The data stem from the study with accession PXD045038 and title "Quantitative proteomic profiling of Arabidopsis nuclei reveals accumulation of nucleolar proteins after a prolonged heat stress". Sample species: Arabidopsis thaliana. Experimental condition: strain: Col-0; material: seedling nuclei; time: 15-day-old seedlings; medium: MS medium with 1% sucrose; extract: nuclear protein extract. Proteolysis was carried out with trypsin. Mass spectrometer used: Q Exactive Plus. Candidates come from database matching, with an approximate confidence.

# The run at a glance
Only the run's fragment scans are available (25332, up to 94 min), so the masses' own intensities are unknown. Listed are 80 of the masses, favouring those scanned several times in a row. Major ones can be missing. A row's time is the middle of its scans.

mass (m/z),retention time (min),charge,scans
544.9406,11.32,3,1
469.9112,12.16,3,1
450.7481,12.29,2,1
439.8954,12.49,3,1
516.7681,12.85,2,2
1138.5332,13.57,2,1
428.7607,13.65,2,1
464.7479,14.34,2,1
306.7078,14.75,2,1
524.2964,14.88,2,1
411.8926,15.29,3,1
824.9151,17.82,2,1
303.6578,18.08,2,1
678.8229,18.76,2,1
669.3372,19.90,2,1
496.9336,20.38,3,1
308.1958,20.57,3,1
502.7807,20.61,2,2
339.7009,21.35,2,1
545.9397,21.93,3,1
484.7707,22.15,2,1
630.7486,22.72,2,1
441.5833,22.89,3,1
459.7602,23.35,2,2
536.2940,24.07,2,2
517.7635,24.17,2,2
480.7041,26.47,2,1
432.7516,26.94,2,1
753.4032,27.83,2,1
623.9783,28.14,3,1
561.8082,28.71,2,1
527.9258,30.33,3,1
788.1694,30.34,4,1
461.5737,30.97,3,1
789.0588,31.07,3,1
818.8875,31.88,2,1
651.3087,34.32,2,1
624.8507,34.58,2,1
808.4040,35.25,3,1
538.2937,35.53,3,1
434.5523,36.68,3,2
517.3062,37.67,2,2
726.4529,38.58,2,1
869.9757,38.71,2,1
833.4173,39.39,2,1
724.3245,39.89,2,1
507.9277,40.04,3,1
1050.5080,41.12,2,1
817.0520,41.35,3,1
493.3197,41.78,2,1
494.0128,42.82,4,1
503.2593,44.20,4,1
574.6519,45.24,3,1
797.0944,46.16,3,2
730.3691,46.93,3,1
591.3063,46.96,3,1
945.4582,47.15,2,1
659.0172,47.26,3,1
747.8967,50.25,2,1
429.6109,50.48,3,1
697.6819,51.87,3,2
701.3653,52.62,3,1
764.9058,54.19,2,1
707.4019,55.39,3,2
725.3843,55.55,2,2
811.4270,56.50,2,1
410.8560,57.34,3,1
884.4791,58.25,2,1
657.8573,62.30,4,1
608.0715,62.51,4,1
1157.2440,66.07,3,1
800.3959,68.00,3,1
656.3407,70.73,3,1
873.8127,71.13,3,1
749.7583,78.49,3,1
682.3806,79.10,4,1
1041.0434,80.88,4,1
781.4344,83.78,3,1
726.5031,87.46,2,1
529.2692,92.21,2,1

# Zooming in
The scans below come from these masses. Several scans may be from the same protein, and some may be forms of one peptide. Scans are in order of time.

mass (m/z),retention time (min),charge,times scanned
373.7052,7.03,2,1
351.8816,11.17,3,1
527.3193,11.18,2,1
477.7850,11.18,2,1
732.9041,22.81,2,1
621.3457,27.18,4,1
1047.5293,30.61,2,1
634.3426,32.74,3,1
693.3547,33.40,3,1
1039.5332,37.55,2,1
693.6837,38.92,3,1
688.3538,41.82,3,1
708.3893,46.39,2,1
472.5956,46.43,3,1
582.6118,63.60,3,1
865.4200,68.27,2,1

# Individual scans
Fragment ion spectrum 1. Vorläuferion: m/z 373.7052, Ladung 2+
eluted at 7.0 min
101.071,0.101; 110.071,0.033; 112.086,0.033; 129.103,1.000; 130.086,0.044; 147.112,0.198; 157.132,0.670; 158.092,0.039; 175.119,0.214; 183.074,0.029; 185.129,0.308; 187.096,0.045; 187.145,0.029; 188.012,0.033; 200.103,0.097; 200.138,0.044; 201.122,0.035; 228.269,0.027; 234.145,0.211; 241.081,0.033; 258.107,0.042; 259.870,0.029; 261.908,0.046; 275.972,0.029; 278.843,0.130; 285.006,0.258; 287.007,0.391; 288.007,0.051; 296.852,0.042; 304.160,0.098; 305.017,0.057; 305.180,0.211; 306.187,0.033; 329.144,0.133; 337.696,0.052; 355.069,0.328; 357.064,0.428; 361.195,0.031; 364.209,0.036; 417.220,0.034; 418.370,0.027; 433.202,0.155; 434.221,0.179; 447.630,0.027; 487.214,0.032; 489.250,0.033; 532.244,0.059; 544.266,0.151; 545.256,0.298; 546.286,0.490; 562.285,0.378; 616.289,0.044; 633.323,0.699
Annotation: 101.071 = Q immonium | 129.103 = y1-18 | 130.086 = y1-17 | 147.112 = y1 | 157.132 = a2 | 185.129 = b2 | 200.103 = internal AQ | 234.145 = y2 | 258.107 = internal QE | 305.180 = y3 | 329.144 = internal AQE | 434.221 = y4 | 544.266 = y5-18 | 545.256 = y5-17 | 562.285 = y5 | 616.289 = y6-17 | 633.323 = y6
Plausible peptides:
1. LAQEASK [0.99]
From: Histone H2B.3 (At2g28720, Q9SI96) (or a close relative)

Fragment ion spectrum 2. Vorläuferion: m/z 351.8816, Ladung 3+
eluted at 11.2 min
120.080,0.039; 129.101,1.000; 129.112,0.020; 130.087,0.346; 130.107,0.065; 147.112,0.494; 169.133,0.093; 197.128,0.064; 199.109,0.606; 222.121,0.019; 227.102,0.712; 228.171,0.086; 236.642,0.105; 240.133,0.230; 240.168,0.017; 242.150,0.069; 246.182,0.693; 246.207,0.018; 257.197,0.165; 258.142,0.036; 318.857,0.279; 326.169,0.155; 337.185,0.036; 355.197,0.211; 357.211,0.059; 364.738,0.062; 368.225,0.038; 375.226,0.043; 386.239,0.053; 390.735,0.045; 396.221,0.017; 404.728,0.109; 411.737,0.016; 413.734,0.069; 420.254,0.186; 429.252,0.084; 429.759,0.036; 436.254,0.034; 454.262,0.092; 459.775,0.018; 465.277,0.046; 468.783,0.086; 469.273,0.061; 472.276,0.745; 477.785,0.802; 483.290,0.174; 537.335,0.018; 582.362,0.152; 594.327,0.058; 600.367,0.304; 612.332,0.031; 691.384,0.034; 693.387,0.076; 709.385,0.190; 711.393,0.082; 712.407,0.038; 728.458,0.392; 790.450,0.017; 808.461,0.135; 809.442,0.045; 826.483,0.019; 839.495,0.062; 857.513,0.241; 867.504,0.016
Annotation: 129.101 = y1-18 | 130.087 = y1-17 | 130.107 = y1-18 M+1 | 147.112 = y1 | 169.133 = a2 | 197.128 = b2 | 199.109 = internal PE-28 | 227.102 = internal PE | 228.171 = y2-18 | 236.642 = y4^2 | 240.133 = internal EK-18 | 246.182 = y2 | 257.197 = internal KK | 258.142 = internal EK | 318.857 = y8^3 | 326.169 = b3 | 337.185 = internal PEK-18 | 355.197 = internal PEK | 357.211 = y3-18 | 364.738 = y6^2 | 375.226 = y3 | 386.239 = internal EKK | 396.221 = b7-17^2 | 404.728 = b7^2 | 420.254 = y7-18^2 | 429.252 = y7^2 | 436.254 = b4-18 | 454.262 = b4 | 468.783 = y8-18^2 | 469.273 = y8-17^2 | 472.276 = y4 | 477.785 = y8^2 | 483.290 = internal PEKK | 582.362 = b5 | 600.367 = y5 | 709.385 = internal PEKKPE | 728.458 = y6 | 790.450 = b7-18 | 808.461 = b7 | 839.495 = y7-18 | 857.513 = y7
Plausible peptides:
1. VPEKKPEVK [0.99]
From: 17.6 kDa class I heat shock protein 3 (HSP17.6C, P13853)

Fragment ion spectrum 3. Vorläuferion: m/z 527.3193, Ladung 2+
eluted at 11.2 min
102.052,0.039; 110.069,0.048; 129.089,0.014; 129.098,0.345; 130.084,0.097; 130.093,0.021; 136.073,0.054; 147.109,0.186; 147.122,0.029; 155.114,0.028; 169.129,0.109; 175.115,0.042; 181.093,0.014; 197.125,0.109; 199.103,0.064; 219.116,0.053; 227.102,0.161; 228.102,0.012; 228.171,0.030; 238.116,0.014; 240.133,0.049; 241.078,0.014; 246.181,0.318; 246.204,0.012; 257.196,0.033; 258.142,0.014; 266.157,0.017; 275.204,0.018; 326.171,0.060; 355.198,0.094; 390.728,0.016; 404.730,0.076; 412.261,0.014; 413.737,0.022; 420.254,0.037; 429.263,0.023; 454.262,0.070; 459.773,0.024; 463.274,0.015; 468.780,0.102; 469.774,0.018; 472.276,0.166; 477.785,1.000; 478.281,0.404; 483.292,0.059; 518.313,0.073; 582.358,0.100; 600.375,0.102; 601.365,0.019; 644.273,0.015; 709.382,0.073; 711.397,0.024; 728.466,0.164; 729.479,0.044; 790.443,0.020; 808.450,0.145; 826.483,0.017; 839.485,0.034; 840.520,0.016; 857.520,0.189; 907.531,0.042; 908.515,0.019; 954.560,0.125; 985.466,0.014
Same neutral mass as scan 2, in a different charge state and at about the same time. Shared peaks include that scan's b7^2, y2, y4, y5, y6, y7, y7^2 and y8^2.
Annotation: 197.125 = b2 | 227.102 = internal PE | 228.171 = y2-18 | 240.133 = internal EK-18 | 246.181 = y2 | 257.196 = internal KK | 258.142 = internal EK | 326.171 = b3 | 355.198 = internal PEK | 404.730 = b7^2 | 420.254 = y7-18^2 | 429.263 = y7^2 | 454.262 = b4 | 468.780 = y8-18^2 | 472.276 = y4 | 477.785 = y8^2 | 483.292 = internal PEKK | 518.313 = p-18^2 | 582.358 = b5 | 600.375 = y5 | 728.466 = y6 | 790.443 = b7-18 | 808.450 = b7 | 839.485 = y7-18 | 857.520 = y7 | 907.531 = b8 | 954.560 = y8
Plausible peptides:
1. VPEKKPEVK [0.99]
From: 17.6 kDa class I heat shock protein 3 (HSP17.6C, P13853)

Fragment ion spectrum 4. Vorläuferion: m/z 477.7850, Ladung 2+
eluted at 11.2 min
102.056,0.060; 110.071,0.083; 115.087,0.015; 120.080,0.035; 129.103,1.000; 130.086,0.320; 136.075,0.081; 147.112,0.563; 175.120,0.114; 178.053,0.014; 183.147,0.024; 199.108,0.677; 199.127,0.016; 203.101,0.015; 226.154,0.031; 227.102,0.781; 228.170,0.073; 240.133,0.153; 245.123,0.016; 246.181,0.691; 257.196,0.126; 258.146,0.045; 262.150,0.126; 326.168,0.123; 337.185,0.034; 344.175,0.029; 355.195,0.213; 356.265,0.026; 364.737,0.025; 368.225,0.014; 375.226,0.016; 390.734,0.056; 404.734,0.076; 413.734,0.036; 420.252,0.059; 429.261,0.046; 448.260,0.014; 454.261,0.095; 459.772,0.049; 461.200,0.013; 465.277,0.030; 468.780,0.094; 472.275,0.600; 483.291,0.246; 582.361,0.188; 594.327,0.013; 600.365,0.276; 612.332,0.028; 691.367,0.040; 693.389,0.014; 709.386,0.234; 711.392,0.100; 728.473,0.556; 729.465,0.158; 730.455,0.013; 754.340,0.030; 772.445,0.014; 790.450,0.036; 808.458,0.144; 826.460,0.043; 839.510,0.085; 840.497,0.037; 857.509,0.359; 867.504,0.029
Compared with scan 2, this peptide measures about 99.07 Da lighter. The peaks in common include that scan's y2, y3, y4, y5, y6, y6^2, y7 and y7^2. Moved by the same mass: that scan's b3 to 227.102 (b2 here), b4 to 355.195 (b3 here), b5 to 483.291 (b4 here), b7 to 709.386 (b6 here).
Annotation: 102.056 = E immonium | 129.103 = y1-18 | 130.086 = y1-17 | 147.112 = y1 | 199.108 = a2 | 226.154 = internal KP | 227.102 = b2 | 228.170 = y2-18 | 240.133 = internal EK-18 | 246.181 = y2 | 257.196 = internal KK | 258.146 = internal EK | 326.168 = internal PEV | 337.185 = b3-18 | 355.195 = b3 | 364.737 = y6^2 | 375.226 = y3 | 404.734 = b7^2 | 420.252 = y7-18^2 | 429.261 = y7^2 | 454.261 = y4-18 | 465.277 = b4-18 | 468.780 = p-18^2 | 472.275 = y4 | 483.291 = b4 | 582.361 = y5-18 | 600.365 = y5 | 691.367 = b6-18 | 709.386 = b6 | 728.473 = y6 | 790.450 = b7-18 | 808.458 = b7 | 839.510 = y7-18 | 840.497 = y7-17 | 857.509 = y7
Plausible peptides:
1. PEKKPEVK [0.99]
From: 17.6 kDa class I heat shock protein 3 (HSP17.6C, P13853)

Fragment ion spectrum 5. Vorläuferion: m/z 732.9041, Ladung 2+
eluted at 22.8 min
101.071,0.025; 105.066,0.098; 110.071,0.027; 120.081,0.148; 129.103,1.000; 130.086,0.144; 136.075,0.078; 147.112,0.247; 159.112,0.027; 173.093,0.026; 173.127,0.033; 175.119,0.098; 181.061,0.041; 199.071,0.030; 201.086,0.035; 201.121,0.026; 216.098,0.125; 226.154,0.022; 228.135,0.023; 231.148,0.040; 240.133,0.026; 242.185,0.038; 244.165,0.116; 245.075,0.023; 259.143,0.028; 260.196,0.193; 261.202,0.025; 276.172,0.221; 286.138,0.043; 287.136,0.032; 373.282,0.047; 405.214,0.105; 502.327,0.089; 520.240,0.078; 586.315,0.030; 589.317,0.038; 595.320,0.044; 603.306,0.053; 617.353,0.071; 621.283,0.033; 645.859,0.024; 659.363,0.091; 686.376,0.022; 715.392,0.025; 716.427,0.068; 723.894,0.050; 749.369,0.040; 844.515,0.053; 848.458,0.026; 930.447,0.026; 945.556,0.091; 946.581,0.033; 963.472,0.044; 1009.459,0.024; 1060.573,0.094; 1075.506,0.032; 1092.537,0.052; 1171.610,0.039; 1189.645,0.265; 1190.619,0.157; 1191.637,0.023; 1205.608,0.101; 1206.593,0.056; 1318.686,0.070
Annotation: 120.081 = F immonium | 129.103 = y1-18 | 130.086 = y1-17 | 147.112 = y1 | 242.185 = y2-18 | 245.075 = internal ED | 259.143 = b2-17 | 260.196 = y2 | 276.172 = b2 | 373.282 = y3 | 405.214 = b3 | 502.327 = y4 | 520.240 = b4 | 586.315 = y10-18^2 | 595.320 = y10^2 | 603.306 = b10^2 | 617.353 = y5 | 621.283 = b5 | 659.363 = y11^2 | 716.427 = y6 | 723.894 = p-18^2 | 749.369 = b6 | 844.515 = y7 | 848.458 = b7 | 945.556 = y8 | 963.472 = b8 | 1060.573 = y9 | 1075.506 = b9-17 | 1092.537 = b9 | 1171.610 = y10-18 | 1189.645 = y10 | 1205.608 = b10 | 1318.686 = b11
Plausible peptides:
1. FKEDTKVDEILK [0.99]
From: Stress-response A/B barrel domain-containing protein At5g22580 (At5g22580, Q9FK81)

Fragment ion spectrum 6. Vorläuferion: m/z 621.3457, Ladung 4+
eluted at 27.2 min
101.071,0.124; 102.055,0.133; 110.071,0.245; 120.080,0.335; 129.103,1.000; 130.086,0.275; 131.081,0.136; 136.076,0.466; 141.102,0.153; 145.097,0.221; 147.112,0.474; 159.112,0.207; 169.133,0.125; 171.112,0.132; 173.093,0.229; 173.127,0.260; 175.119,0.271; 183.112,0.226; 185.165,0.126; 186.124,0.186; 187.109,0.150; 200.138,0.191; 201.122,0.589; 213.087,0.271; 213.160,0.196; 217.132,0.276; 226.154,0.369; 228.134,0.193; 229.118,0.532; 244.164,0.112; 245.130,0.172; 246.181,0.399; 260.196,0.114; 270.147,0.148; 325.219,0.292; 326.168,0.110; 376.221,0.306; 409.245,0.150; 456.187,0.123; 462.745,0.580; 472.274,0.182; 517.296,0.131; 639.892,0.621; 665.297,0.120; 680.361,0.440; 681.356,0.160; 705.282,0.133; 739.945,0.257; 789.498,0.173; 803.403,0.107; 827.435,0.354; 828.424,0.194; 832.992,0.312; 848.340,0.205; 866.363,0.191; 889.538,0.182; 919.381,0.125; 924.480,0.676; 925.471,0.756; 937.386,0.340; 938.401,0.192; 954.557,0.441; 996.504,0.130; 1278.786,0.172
Against scan 3, this peptide measures about 1428.73 Da heavier. Shared peaks include scan 3's y2, y4 and y8.
Annotation: 102.055 = E immonium | 129.103 = y1-18 | 130.086 = y1-17 | 131.081 = a2 | 147.112 = y1 | 246.181 = y2 | 325.219 = internal VPK | 326.168 = internal VPE | 472.274 = y4 | 639.892 = y11^2 | 705.282 = b7 | 739.945 = y13^2 | 832.992 = y15^2 | 889.538 = y16^2 | 954.557 = y8 | 1278.786 = y11
Plausible peptides:
1. ASM(ox)ENGVLSVTVPKVPEKKPEVK [0.90]
From: 17.6 kDa class I heat shock protein 3 (HSP17.6C, P13853)

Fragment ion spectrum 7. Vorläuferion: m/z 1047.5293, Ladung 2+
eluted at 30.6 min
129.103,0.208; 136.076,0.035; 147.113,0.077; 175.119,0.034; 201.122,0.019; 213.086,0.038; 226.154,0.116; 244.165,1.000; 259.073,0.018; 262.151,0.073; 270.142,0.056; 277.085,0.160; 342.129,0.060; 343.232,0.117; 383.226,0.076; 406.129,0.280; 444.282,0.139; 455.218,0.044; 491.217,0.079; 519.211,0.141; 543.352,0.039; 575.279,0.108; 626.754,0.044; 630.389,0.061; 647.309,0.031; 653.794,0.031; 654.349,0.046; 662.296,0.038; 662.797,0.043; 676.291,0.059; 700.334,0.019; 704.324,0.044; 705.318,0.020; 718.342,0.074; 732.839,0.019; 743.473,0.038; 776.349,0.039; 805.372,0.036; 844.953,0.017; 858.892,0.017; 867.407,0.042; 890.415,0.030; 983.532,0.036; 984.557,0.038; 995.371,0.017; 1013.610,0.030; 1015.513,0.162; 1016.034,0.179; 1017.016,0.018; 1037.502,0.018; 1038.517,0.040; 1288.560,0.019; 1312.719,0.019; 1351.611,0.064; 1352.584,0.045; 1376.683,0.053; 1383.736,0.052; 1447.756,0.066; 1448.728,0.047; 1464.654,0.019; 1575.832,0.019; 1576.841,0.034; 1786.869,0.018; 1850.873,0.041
Annotation: 129.103 = y1-18 | 147.113 = y1 | 201.122 = internal LS | 213.086 = b2-64 | 226.154 = y2-18 | 244.165 = y2 | 259.073 = b2-18 | 277.085 = b2 | 342.129 = b3-64 | 343.232 = y3 | 406.129 = b3 | 444.282 = y4 | 491.217 = a4 | 519.211 = b4 | 543.352 = y5 | 626.754 = b11^2 | 630.389 = y6 | 647.309 = b5 | 654.349 = b6-64 | 676.291 = b12^2 | 700.334 = b6-18 | 718.342 = b6 | 732.839 = b13^2 | 743.473 = y7 | 776.349 = b14^2 | 805.372 = b7 | 844.953 = y16^2 | 867.407 = b16-18^2 | 1013.610 = y10 | 1038.517 = p-18^2 | 1351.611 = b12 | 1376.683 = y13 | 1447.756 = y14 | 1464.654 = b13 | 1575.832 = y15 | 1576.841 = y15 M+1 | 1850.873 = b17
Plausible peptides:
1. M(ox)EEIKASM(ox)ENGVLSVTVPK [0.99]
From: 17.6 kDa class I heat shock protein 3 (HSP17.6C, P13853)

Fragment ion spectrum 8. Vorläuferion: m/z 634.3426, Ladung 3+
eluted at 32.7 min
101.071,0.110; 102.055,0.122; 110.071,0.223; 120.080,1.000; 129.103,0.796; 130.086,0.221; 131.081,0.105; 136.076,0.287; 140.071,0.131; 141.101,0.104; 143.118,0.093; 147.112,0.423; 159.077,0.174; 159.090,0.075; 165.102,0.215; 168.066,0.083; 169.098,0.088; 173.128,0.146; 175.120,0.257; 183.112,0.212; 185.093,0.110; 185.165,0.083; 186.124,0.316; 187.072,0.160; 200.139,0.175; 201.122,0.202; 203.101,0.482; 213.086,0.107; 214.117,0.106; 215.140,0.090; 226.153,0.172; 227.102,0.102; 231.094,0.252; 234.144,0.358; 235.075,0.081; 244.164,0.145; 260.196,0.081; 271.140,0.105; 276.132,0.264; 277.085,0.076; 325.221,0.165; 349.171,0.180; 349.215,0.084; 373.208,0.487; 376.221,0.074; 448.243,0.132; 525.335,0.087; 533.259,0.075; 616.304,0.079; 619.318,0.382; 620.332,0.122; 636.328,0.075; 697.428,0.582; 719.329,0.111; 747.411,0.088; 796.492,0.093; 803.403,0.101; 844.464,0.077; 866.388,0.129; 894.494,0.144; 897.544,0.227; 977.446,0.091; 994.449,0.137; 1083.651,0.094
Against scan 6, this peptide measures about 581.35 Da lighter. The peaks in common include that scan's y1. Shifted by that mass, divided by the ion's charge: that scan's y8 to 373.208 (y3 here), y11 to 697.428 (y6 here), y11^2 to 349.215 (y6^2 here).
Annotation: 102.055 = E immonium | 129.103 = y1-18 | 130.086 = y1-17 | 131.081 = a2 | 147.112 = y1 | 159.077 = b2 | 271.140 = internal NGV | 349.215 = y6^2 | 373.208 = y3 | 697.428 = y6 | 796.492 = y7 | 897.544 = y8 | 1083.651 = y10
Plausible peptides:
1. ASM(ox)ENGVLSVTVPKVPEK [0.90]
From: 17.6 kDa class I heat shock protein 3 (HSP17.6C, P13853)

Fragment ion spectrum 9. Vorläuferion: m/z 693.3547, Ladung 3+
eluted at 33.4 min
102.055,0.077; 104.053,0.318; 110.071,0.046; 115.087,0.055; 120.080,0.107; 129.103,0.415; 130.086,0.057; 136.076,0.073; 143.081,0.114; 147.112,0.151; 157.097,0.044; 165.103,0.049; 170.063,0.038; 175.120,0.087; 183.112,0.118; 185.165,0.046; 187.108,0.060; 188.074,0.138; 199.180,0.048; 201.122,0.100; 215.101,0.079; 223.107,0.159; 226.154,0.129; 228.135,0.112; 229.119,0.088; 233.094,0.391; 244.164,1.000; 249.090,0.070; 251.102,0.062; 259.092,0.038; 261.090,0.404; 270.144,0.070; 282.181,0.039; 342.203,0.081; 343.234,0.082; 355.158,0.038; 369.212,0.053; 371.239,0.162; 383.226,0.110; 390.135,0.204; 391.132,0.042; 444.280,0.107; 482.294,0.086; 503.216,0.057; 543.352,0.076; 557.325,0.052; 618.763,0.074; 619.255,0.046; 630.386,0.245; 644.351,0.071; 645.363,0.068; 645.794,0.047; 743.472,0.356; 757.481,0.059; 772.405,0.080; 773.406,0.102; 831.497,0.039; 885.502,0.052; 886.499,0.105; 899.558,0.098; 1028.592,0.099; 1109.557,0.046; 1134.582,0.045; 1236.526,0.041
Compared with scan 7, the neutral mass is about 16.00 Da lighter. The peaks in common include scan 7's y1, y2, y3, y4, y5, y6 and y7. Shifted by that mass, divided by the ion's charge: scan 7's b2 to 261.090, b3 to 390.135, b4 to 503.216, b11^2 to 618.763.
Annotation: 102.055 = E immonium | 104.053 = M immonium | 129.103 = y1-18 | 130.086 = y1-17 | 147.112 = y1 | 157.097 = internal GV | 183.112 = internal LS-18 | 187.108 = internal SV | 201.122 = internal LS | 226.154 = y2-18 | 233.094 = a2 | 244.164 = y2 | 259.092 = internal EE | 261.090 = b2 | 343.234 = y3 | 390.135 = b3 | 444.280 = y4 | 503.216 = b4 | 543.352 = y5 | 618.763 = b11^2 | 630.386 = y6 | 743.472 = y7 | 899.558 = y9 | 1236.526 = b11
Plausible peptides:
1. MEEIKASM(ox)ENGVLSVTVPK [0.99]
From: 17.6 kDa class I heat shock protein 3 (HSP17.6C, P13853)

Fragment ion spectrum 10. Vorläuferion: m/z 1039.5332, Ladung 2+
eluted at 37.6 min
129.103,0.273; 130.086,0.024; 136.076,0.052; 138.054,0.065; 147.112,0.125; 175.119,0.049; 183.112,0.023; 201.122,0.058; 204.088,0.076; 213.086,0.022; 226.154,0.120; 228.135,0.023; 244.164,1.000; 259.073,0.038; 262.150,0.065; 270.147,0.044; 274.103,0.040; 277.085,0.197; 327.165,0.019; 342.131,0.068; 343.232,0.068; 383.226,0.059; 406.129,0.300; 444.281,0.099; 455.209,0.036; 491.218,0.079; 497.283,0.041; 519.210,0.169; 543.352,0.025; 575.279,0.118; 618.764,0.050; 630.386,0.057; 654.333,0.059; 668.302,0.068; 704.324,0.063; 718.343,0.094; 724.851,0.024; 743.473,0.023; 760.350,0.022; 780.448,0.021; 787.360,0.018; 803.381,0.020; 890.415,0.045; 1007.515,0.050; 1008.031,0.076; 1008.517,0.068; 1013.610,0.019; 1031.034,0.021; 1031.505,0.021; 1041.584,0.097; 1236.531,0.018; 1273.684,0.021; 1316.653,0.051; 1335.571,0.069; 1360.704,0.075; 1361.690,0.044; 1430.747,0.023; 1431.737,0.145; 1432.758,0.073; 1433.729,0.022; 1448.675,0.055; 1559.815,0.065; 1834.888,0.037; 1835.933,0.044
The same neutral mass as scan 9, in a different charge state, but 4 min later. A modification may sit on another residue here, which would move the fragments between the two sites. The peaks in common include that scan's b11^2, y1, y2, y3, y4, y5, y6 and y7.
Annotation: 129.103 = y1-18 | 130.086 = y1-17 | 147.112 = y1 | 183.112 = internal LS-18 | 201.122 = internal LS | 213.086 = b2-64 | 226.154 = y2-18 | 244.164 = y2 | 259.073 = b2-18 | 277.085 = b2 | 342.131 = b3-64 | 343.232 = y3 | 406.129 = b3 | 444.281 = y4 | 491.218 = a4 | 519.210 = b4 | 543.352 = y5 | 618.764 = b11^2 | 630.386 = y6 | 668.302 = b12^2 | 718.343 = b6 | 724.851 = b13^2 | 743.473 = y7 | 787.360 = b7-18 | 1013.610 = y10 | 1031.034 = p-17^2 | 1236.531 = b11 | 1273.684 = y12 | 1335.571 = b12 | 1360.704 = y13 | 1431.737 = y14 | 1448.675 = b13 | 1559.815 = y15 | 1834.888 = b17
Plausible peptides:
1. M(ox)EEIKASMENGVLSVTVPK [0.99]
From: 17.6 kDa class I heat shock protein 3 (HSP17.6C, P13853)

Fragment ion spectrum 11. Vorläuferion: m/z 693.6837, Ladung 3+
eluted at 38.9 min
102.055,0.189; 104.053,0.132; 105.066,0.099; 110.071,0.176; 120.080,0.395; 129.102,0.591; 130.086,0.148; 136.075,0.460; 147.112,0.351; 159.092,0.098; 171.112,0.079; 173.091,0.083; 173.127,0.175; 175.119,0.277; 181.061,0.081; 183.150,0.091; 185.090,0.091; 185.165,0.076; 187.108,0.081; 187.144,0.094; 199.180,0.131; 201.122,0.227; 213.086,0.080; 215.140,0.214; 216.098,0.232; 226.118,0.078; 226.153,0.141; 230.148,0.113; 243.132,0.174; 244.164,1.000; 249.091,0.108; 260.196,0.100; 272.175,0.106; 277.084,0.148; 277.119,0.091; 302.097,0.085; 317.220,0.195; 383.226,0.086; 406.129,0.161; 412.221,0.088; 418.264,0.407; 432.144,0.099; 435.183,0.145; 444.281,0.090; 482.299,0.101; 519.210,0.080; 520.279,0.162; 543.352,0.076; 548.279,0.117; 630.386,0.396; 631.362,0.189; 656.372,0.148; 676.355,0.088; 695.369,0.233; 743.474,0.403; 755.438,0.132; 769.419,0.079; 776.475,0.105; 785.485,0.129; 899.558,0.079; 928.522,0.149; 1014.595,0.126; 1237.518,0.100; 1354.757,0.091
Against scan 10, this peptide measures about 0.98 Da heavier. The peaks in common include scan 10's b3, b4, y1, y2, y4, y5, y6 and y7. Shifted by that mass: scan 10's b11 to 1237.518, y10 to 1014.595.
Annotation: 102.055 = E immonium | 104.053 = M immonium | 129.102 = y1-18 | 130.086 = y1-17 | 147.112 = y1 | 213.086 = b2-64 | 244.164 = y2 | 249.091 = a2 | 272.175 = y5^2 | 277.084 = b2 | 302.097 = internal EN(deam)G | 406.129 = b3 | 444.281 = y4 | 519.210 = b4 | 543.352 = y5 | 630.386 = y6 | 743.474 = y7 | 899.558 = y9 | 1014.595 = y10 | 1237.518 = b11
Plausible peptides:
1. M(ox)EEIKASMEN(deam)GVLSVTVPK [0.98]
From: 17.6 kDa class I heat shock protein 3 (HSP17.6C, P13853)

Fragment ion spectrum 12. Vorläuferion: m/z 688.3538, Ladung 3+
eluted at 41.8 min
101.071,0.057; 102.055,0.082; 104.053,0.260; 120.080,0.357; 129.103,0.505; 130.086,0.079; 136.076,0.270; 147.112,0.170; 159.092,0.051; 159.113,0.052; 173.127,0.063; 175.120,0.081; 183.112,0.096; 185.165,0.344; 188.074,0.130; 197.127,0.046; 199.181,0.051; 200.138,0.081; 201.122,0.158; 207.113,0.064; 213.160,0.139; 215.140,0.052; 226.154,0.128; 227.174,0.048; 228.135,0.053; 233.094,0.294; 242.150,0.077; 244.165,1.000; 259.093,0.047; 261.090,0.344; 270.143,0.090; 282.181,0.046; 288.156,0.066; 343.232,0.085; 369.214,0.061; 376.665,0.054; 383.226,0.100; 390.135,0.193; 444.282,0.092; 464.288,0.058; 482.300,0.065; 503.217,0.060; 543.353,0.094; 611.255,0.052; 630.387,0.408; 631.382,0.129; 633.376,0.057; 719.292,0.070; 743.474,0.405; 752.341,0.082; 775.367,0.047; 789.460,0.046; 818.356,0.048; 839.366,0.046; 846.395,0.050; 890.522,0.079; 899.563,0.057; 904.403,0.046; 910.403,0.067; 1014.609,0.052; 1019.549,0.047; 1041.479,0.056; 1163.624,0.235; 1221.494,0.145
Against scan 11, this peptide measures about 15.99 Da lighter. Shared peaks include scan 11's y1, y2, y4, y5, y6, y7 and y9. Shifted by that mass: that scan's b2 to 261.090, b3 to 390.135, b4 to 503.217.
Annotation: 102.055 = E immonium | 104.053 = M immonium | 129.103 = y1-18 | 130.086 = y1-17 | 147.112 = y1 | 173.127 = internal LS-28 | 183.112 = internal LS-18 | 185.165 = internal VL-28 | 197.127 = internal VP | 200.138 = internal KA | 201.122 = internal LS | 213.160 = internal VL | 226.154 = y2-18 | 233.094 = a2 | 244.165 = y2 | 259.093 = internal EE | 261.090 = b2 | 270.143 = internal SVT-18 | 288.156 = internal SVT | 343.232 = y3 | 390.135 = b3 | 444.282 = y4 | 503.217 = b4 | 543.353 = y5 | 611.255 = b11^2 | 630.387 = y6 | 743.474 = y7 | 752.341 = b14-17^2 | 899.563 = y9 | 1221.494 = b11
Plausible peptides:
1. MEEIKASMEN(deam)GVLSVTVPK [0.80]
From: 17.6 kDa class I heat shock protein 3 (HSP17.6C, P13853), if the peptide is right

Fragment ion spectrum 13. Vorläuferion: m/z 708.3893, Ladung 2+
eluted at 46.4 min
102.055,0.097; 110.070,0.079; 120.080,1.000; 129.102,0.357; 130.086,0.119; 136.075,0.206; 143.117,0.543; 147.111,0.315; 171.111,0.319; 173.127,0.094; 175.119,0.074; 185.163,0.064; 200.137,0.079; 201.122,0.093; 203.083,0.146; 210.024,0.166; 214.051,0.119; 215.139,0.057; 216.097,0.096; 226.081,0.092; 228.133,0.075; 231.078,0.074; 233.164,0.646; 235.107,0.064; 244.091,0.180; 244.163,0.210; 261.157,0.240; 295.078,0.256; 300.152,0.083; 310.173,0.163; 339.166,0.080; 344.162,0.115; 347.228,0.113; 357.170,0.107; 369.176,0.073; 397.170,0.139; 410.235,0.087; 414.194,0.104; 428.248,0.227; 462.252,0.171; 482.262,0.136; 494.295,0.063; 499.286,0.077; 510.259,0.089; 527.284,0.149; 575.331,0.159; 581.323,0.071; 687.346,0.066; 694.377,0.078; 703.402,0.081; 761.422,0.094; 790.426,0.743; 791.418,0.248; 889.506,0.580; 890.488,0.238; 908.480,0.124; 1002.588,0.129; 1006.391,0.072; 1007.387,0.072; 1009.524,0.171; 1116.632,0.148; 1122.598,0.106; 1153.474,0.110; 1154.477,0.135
Annotation: 102.055 = E immonium | 129.102 = y1-18 | 130.086 = y1-17 | 143.117 = a2 | 147.111 = y1 | 171.111 = b2 | 300.152 = b3 | 347.228 = y3 | 397.170 = b4-17 | 414.194 = b4 | 428.248 = internal LVSQ | 462.252 = y4 | 499.286 = a5 | 510.259 = b5-17 | 527.284 = b5 | 575.331 = y5 | 703.402 = y6 | 790.426 = y7 | 889.506 = y8 | 1002.588 = y9 | 1116.632 = y10
Plausible peptides:
1. GLENLVSQIDTVK [0.99]
From: Stress-response A/B barrel domain-containing protein At5g22580 (At5g22580, Q9FK81)

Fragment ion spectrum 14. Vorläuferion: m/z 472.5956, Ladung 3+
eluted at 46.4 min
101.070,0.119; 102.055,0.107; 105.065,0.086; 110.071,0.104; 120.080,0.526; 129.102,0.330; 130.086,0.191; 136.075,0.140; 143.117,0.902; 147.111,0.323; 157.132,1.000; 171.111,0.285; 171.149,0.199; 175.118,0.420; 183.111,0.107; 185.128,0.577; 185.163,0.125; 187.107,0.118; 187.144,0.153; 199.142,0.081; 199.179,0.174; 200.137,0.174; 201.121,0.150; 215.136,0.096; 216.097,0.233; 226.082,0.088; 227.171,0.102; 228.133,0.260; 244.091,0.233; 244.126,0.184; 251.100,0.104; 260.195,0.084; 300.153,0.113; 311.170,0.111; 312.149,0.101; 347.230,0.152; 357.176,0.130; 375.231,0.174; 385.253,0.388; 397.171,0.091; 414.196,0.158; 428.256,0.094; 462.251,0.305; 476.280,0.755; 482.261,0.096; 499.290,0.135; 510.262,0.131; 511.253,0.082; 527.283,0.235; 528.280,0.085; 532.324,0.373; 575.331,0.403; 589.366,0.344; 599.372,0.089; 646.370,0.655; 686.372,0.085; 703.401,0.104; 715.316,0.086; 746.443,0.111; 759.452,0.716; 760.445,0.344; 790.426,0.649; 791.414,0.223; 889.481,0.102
The same neutral mass as scan 13, in a different charge state and at about the same time. Recurring here: scan 13's b4, b5, y1, y3, y4, y5, y6 and y7.
Annotation: 101.070 = Q immonium | 102.055 = E immonium | 129.102 = y1-18 | 130.086 = y1-17 | 143.117 = a2 | 147.111 = y1 | 171.111 = b2 | 300.153 = b3 | 347.230 = y3 | 357.176 = internal LEN | 397.171 = b4-17 | 414.196 = b4 | 462.251 = y4 | 510.262 = b5-17 | 527.283 = b5 | 575.331 = y5 | 686.372 = y6-17 | 703.401 = y6 | 790.426 = y7 | 889.481 = y8
Plausible peptides:
1. GLENLVSQIDTVK [0.99]
From: Stress-response A/B barrel domain-containing protein At5g22580 (At5g22580, Q9FK81)

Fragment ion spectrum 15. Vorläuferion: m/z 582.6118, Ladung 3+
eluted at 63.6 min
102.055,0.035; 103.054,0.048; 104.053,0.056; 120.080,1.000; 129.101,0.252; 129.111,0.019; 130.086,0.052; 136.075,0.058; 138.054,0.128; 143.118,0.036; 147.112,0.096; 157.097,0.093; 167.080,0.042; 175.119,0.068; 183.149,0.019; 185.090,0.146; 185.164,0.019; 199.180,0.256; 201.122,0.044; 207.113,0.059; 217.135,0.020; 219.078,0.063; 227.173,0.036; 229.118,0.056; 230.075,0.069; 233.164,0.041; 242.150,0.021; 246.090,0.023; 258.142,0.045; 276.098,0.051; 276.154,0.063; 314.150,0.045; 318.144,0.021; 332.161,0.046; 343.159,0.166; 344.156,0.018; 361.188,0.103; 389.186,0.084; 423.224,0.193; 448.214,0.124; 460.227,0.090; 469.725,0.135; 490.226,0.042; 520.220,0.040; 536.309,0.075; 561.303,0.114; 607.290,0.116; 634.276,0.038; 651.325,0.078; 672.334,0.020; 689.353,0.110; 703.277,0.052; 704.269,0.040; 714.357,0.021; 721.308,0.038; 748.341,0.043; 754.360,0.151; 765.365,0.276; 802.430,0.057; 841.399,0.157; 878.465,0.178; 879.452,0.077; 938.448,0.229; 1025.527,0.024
Annotation: 102.055 = E immonium | 104.053 = M immonium | 120.080 = F immonium | 129.101 = y1-18 | 130.086 = y1-17 | 147.112 = y1 | 201.122 = internal DI-28 | 219.078 = b2 | 229.118 = internal DI | 230.075 = internal ND | 246.090 = internal MN | 258.142 = y2-18 | 276.098 = b3 | 276.154 = y2 | 343.159 = internal IND | 361.188 = a4 | 389.186 = b4 | 423.224 = y3 | 490.226 = internal FIND | 520.220 = b5 | 536.309 = y4 | 634.276 = b6 | 651.325 = y5 | 703.277 = b7-18 | 704.269 = b7-17 | 721.308 = b7 | 748.341 = y6-17 | 765.365 = y6 | 878.465 = y7 | 1025.527 = y8
Plausible peptides:
1. AM(ox)GIMNSFINDIFEK [0.99]
From: Histone H2B.3 (At2g28720, Q9SI96) (or a close relative)

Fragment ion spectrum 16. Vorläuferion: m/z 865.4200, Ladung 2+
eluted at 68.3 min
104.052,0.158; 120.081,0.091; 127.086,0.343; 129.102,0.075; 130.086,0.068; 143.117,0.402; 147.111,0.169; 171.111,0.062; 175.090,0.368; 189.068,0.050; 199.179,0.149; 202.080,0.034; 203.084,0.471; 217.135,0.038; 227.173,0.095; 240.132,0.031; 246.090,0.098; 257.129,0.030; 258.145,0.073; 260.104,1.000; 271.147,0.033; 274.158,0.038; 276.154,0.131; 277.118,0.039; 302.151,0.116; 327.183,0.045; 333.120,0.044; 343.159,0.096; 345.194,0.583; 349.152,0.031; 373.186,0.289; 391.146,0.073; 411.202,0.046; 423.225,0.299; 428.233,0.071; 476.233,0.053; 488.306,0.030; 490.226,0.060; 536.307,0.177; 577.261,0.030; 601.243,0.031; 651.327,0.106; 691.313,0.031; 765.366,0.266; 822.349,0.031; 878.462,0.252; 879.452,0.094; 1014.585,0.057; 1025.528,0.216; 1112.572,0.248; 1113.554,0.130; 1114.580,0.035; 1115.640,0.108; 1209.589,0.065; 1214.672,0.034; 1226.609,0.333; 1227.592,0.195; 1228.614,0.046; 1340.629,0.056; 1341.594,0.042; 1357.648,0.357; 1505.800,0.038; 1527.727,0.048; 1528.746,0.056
Relative to scan 15, this peptide measures about 15.99 Da lighter. Shared peaks include scan 15's y1, y2, y3, y4, y5, y6, y7 and y8. Moved by the same mass: that scan's b2 to 203.084, b3 to 260.104.
Annotation: 104.052 = M immonium | 120.081 = F immonium | 129.102 = y1-18 | 130.086 = y1-17 | 143.117 = internal GI-28 | 147.111 = y1 | 171.111 = internal GI | 175.090 = a2 | 189.068 = internal MG | 202.080 = internal NS | 203.084 = b2 | 246.090 = internal MN | 258.145 = y2-18 | 260.104 = b3 | 276.154 = y2 | 277.118 = internal FE | 302.151 = internal MGI | 333.120 = internal MNS | 343.159 = internal IND | 345.194 = a4 | 349.152 = internal NSF | 373.186 = b4 | 423.225 = y3 | 490.226 = internal FIND | 536.307 = y4 | 601.243 = b6-17 | 651.327 = y5 | 765.366 = y6 | 878.462 = y7 | 1025.528 = y8 | 1112.572 = y9 | 1209.589 = y10-17 | 1226.609 = y10 | 1340.629 = y11-17 | 1357.648 = y11 | 1527.727 = y13
Plausible peptides:
1. AMGIMNSFINDIFEK [0.99]
From: Histone H2B.3 (At2g28720, Q9SI96) (or a close relative)

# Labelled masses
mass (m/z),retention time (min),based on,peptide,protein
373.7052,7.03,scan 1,LAQEASK,At2g28720 (or a close relative)
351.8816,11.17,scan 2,VPEKKPEVK,HSP17.6C
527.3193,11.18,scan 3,VPEKKPEVK,HSP17.6C
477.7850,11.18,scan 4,PEKKPEVK,HSP17.6C
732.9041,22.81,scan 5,FKEDTKVDEILK,At5g22580
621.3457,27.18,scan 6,ASM(ox)ENGVLSVTVPKVPEKKPEVK,HSP17.6C
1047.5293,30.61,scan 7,M(ox)EEIKASM(ox)ENGVLSVTVPK,HSP17.6C
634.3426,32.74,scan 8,ASM(ox)ENGVLSVTVPKVPEK,HSP17.6C
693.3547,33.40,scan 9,MEEIKASM(ox)ENGVLSVTVPK,HSP17.6C
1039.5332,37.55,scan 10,M(ox)EEIKASMENGVLSVTVPK,HSP17.6C
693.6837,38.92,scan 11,M(ox)EEIKASMEN(deam)GVLSVTVPK,HSP17.6C
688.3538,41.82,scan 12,MEEIKASMEN(deam)GVLSVTVPK (uncertain),"HSP17.6C, if the peptide is right"
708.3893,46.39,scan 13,GLENLVSQIDTVK,At5g22580
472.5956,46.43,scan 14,GLENLVSQIDTVK,At5g22580
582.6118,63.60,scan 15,AM(ox)GIMNSFINDIFEK,At2g28720 (or a close relative)
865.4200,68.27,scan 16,AMGIMNSFINDIFEK,At2g28720 (or a close relative)

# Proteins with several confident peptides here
- Scans 1, 15 and 16: 2 peptides of Histone H2B.3 (At2g28720, Q9SI96). These scans cover residues 85-106 of its 151 residues. Each could also come from a close relative.
- Scans 2, 3, 4, 6, 7, 8, 9, 10 and 11: 5 peptides of 17.6 kDa class I heat shock protein 3 (HSP17.6C, P13853). These scans cover residues 124-151 of its 157 residues. Scan 12 may belong here too.
- Scans 5, 13 and 14: 2 peptides of Stress-response A/B barrel domain-containing protein At5g22580 (At5g22580, Q9FK81). These scans cover residues 14-38 of its 111 residues.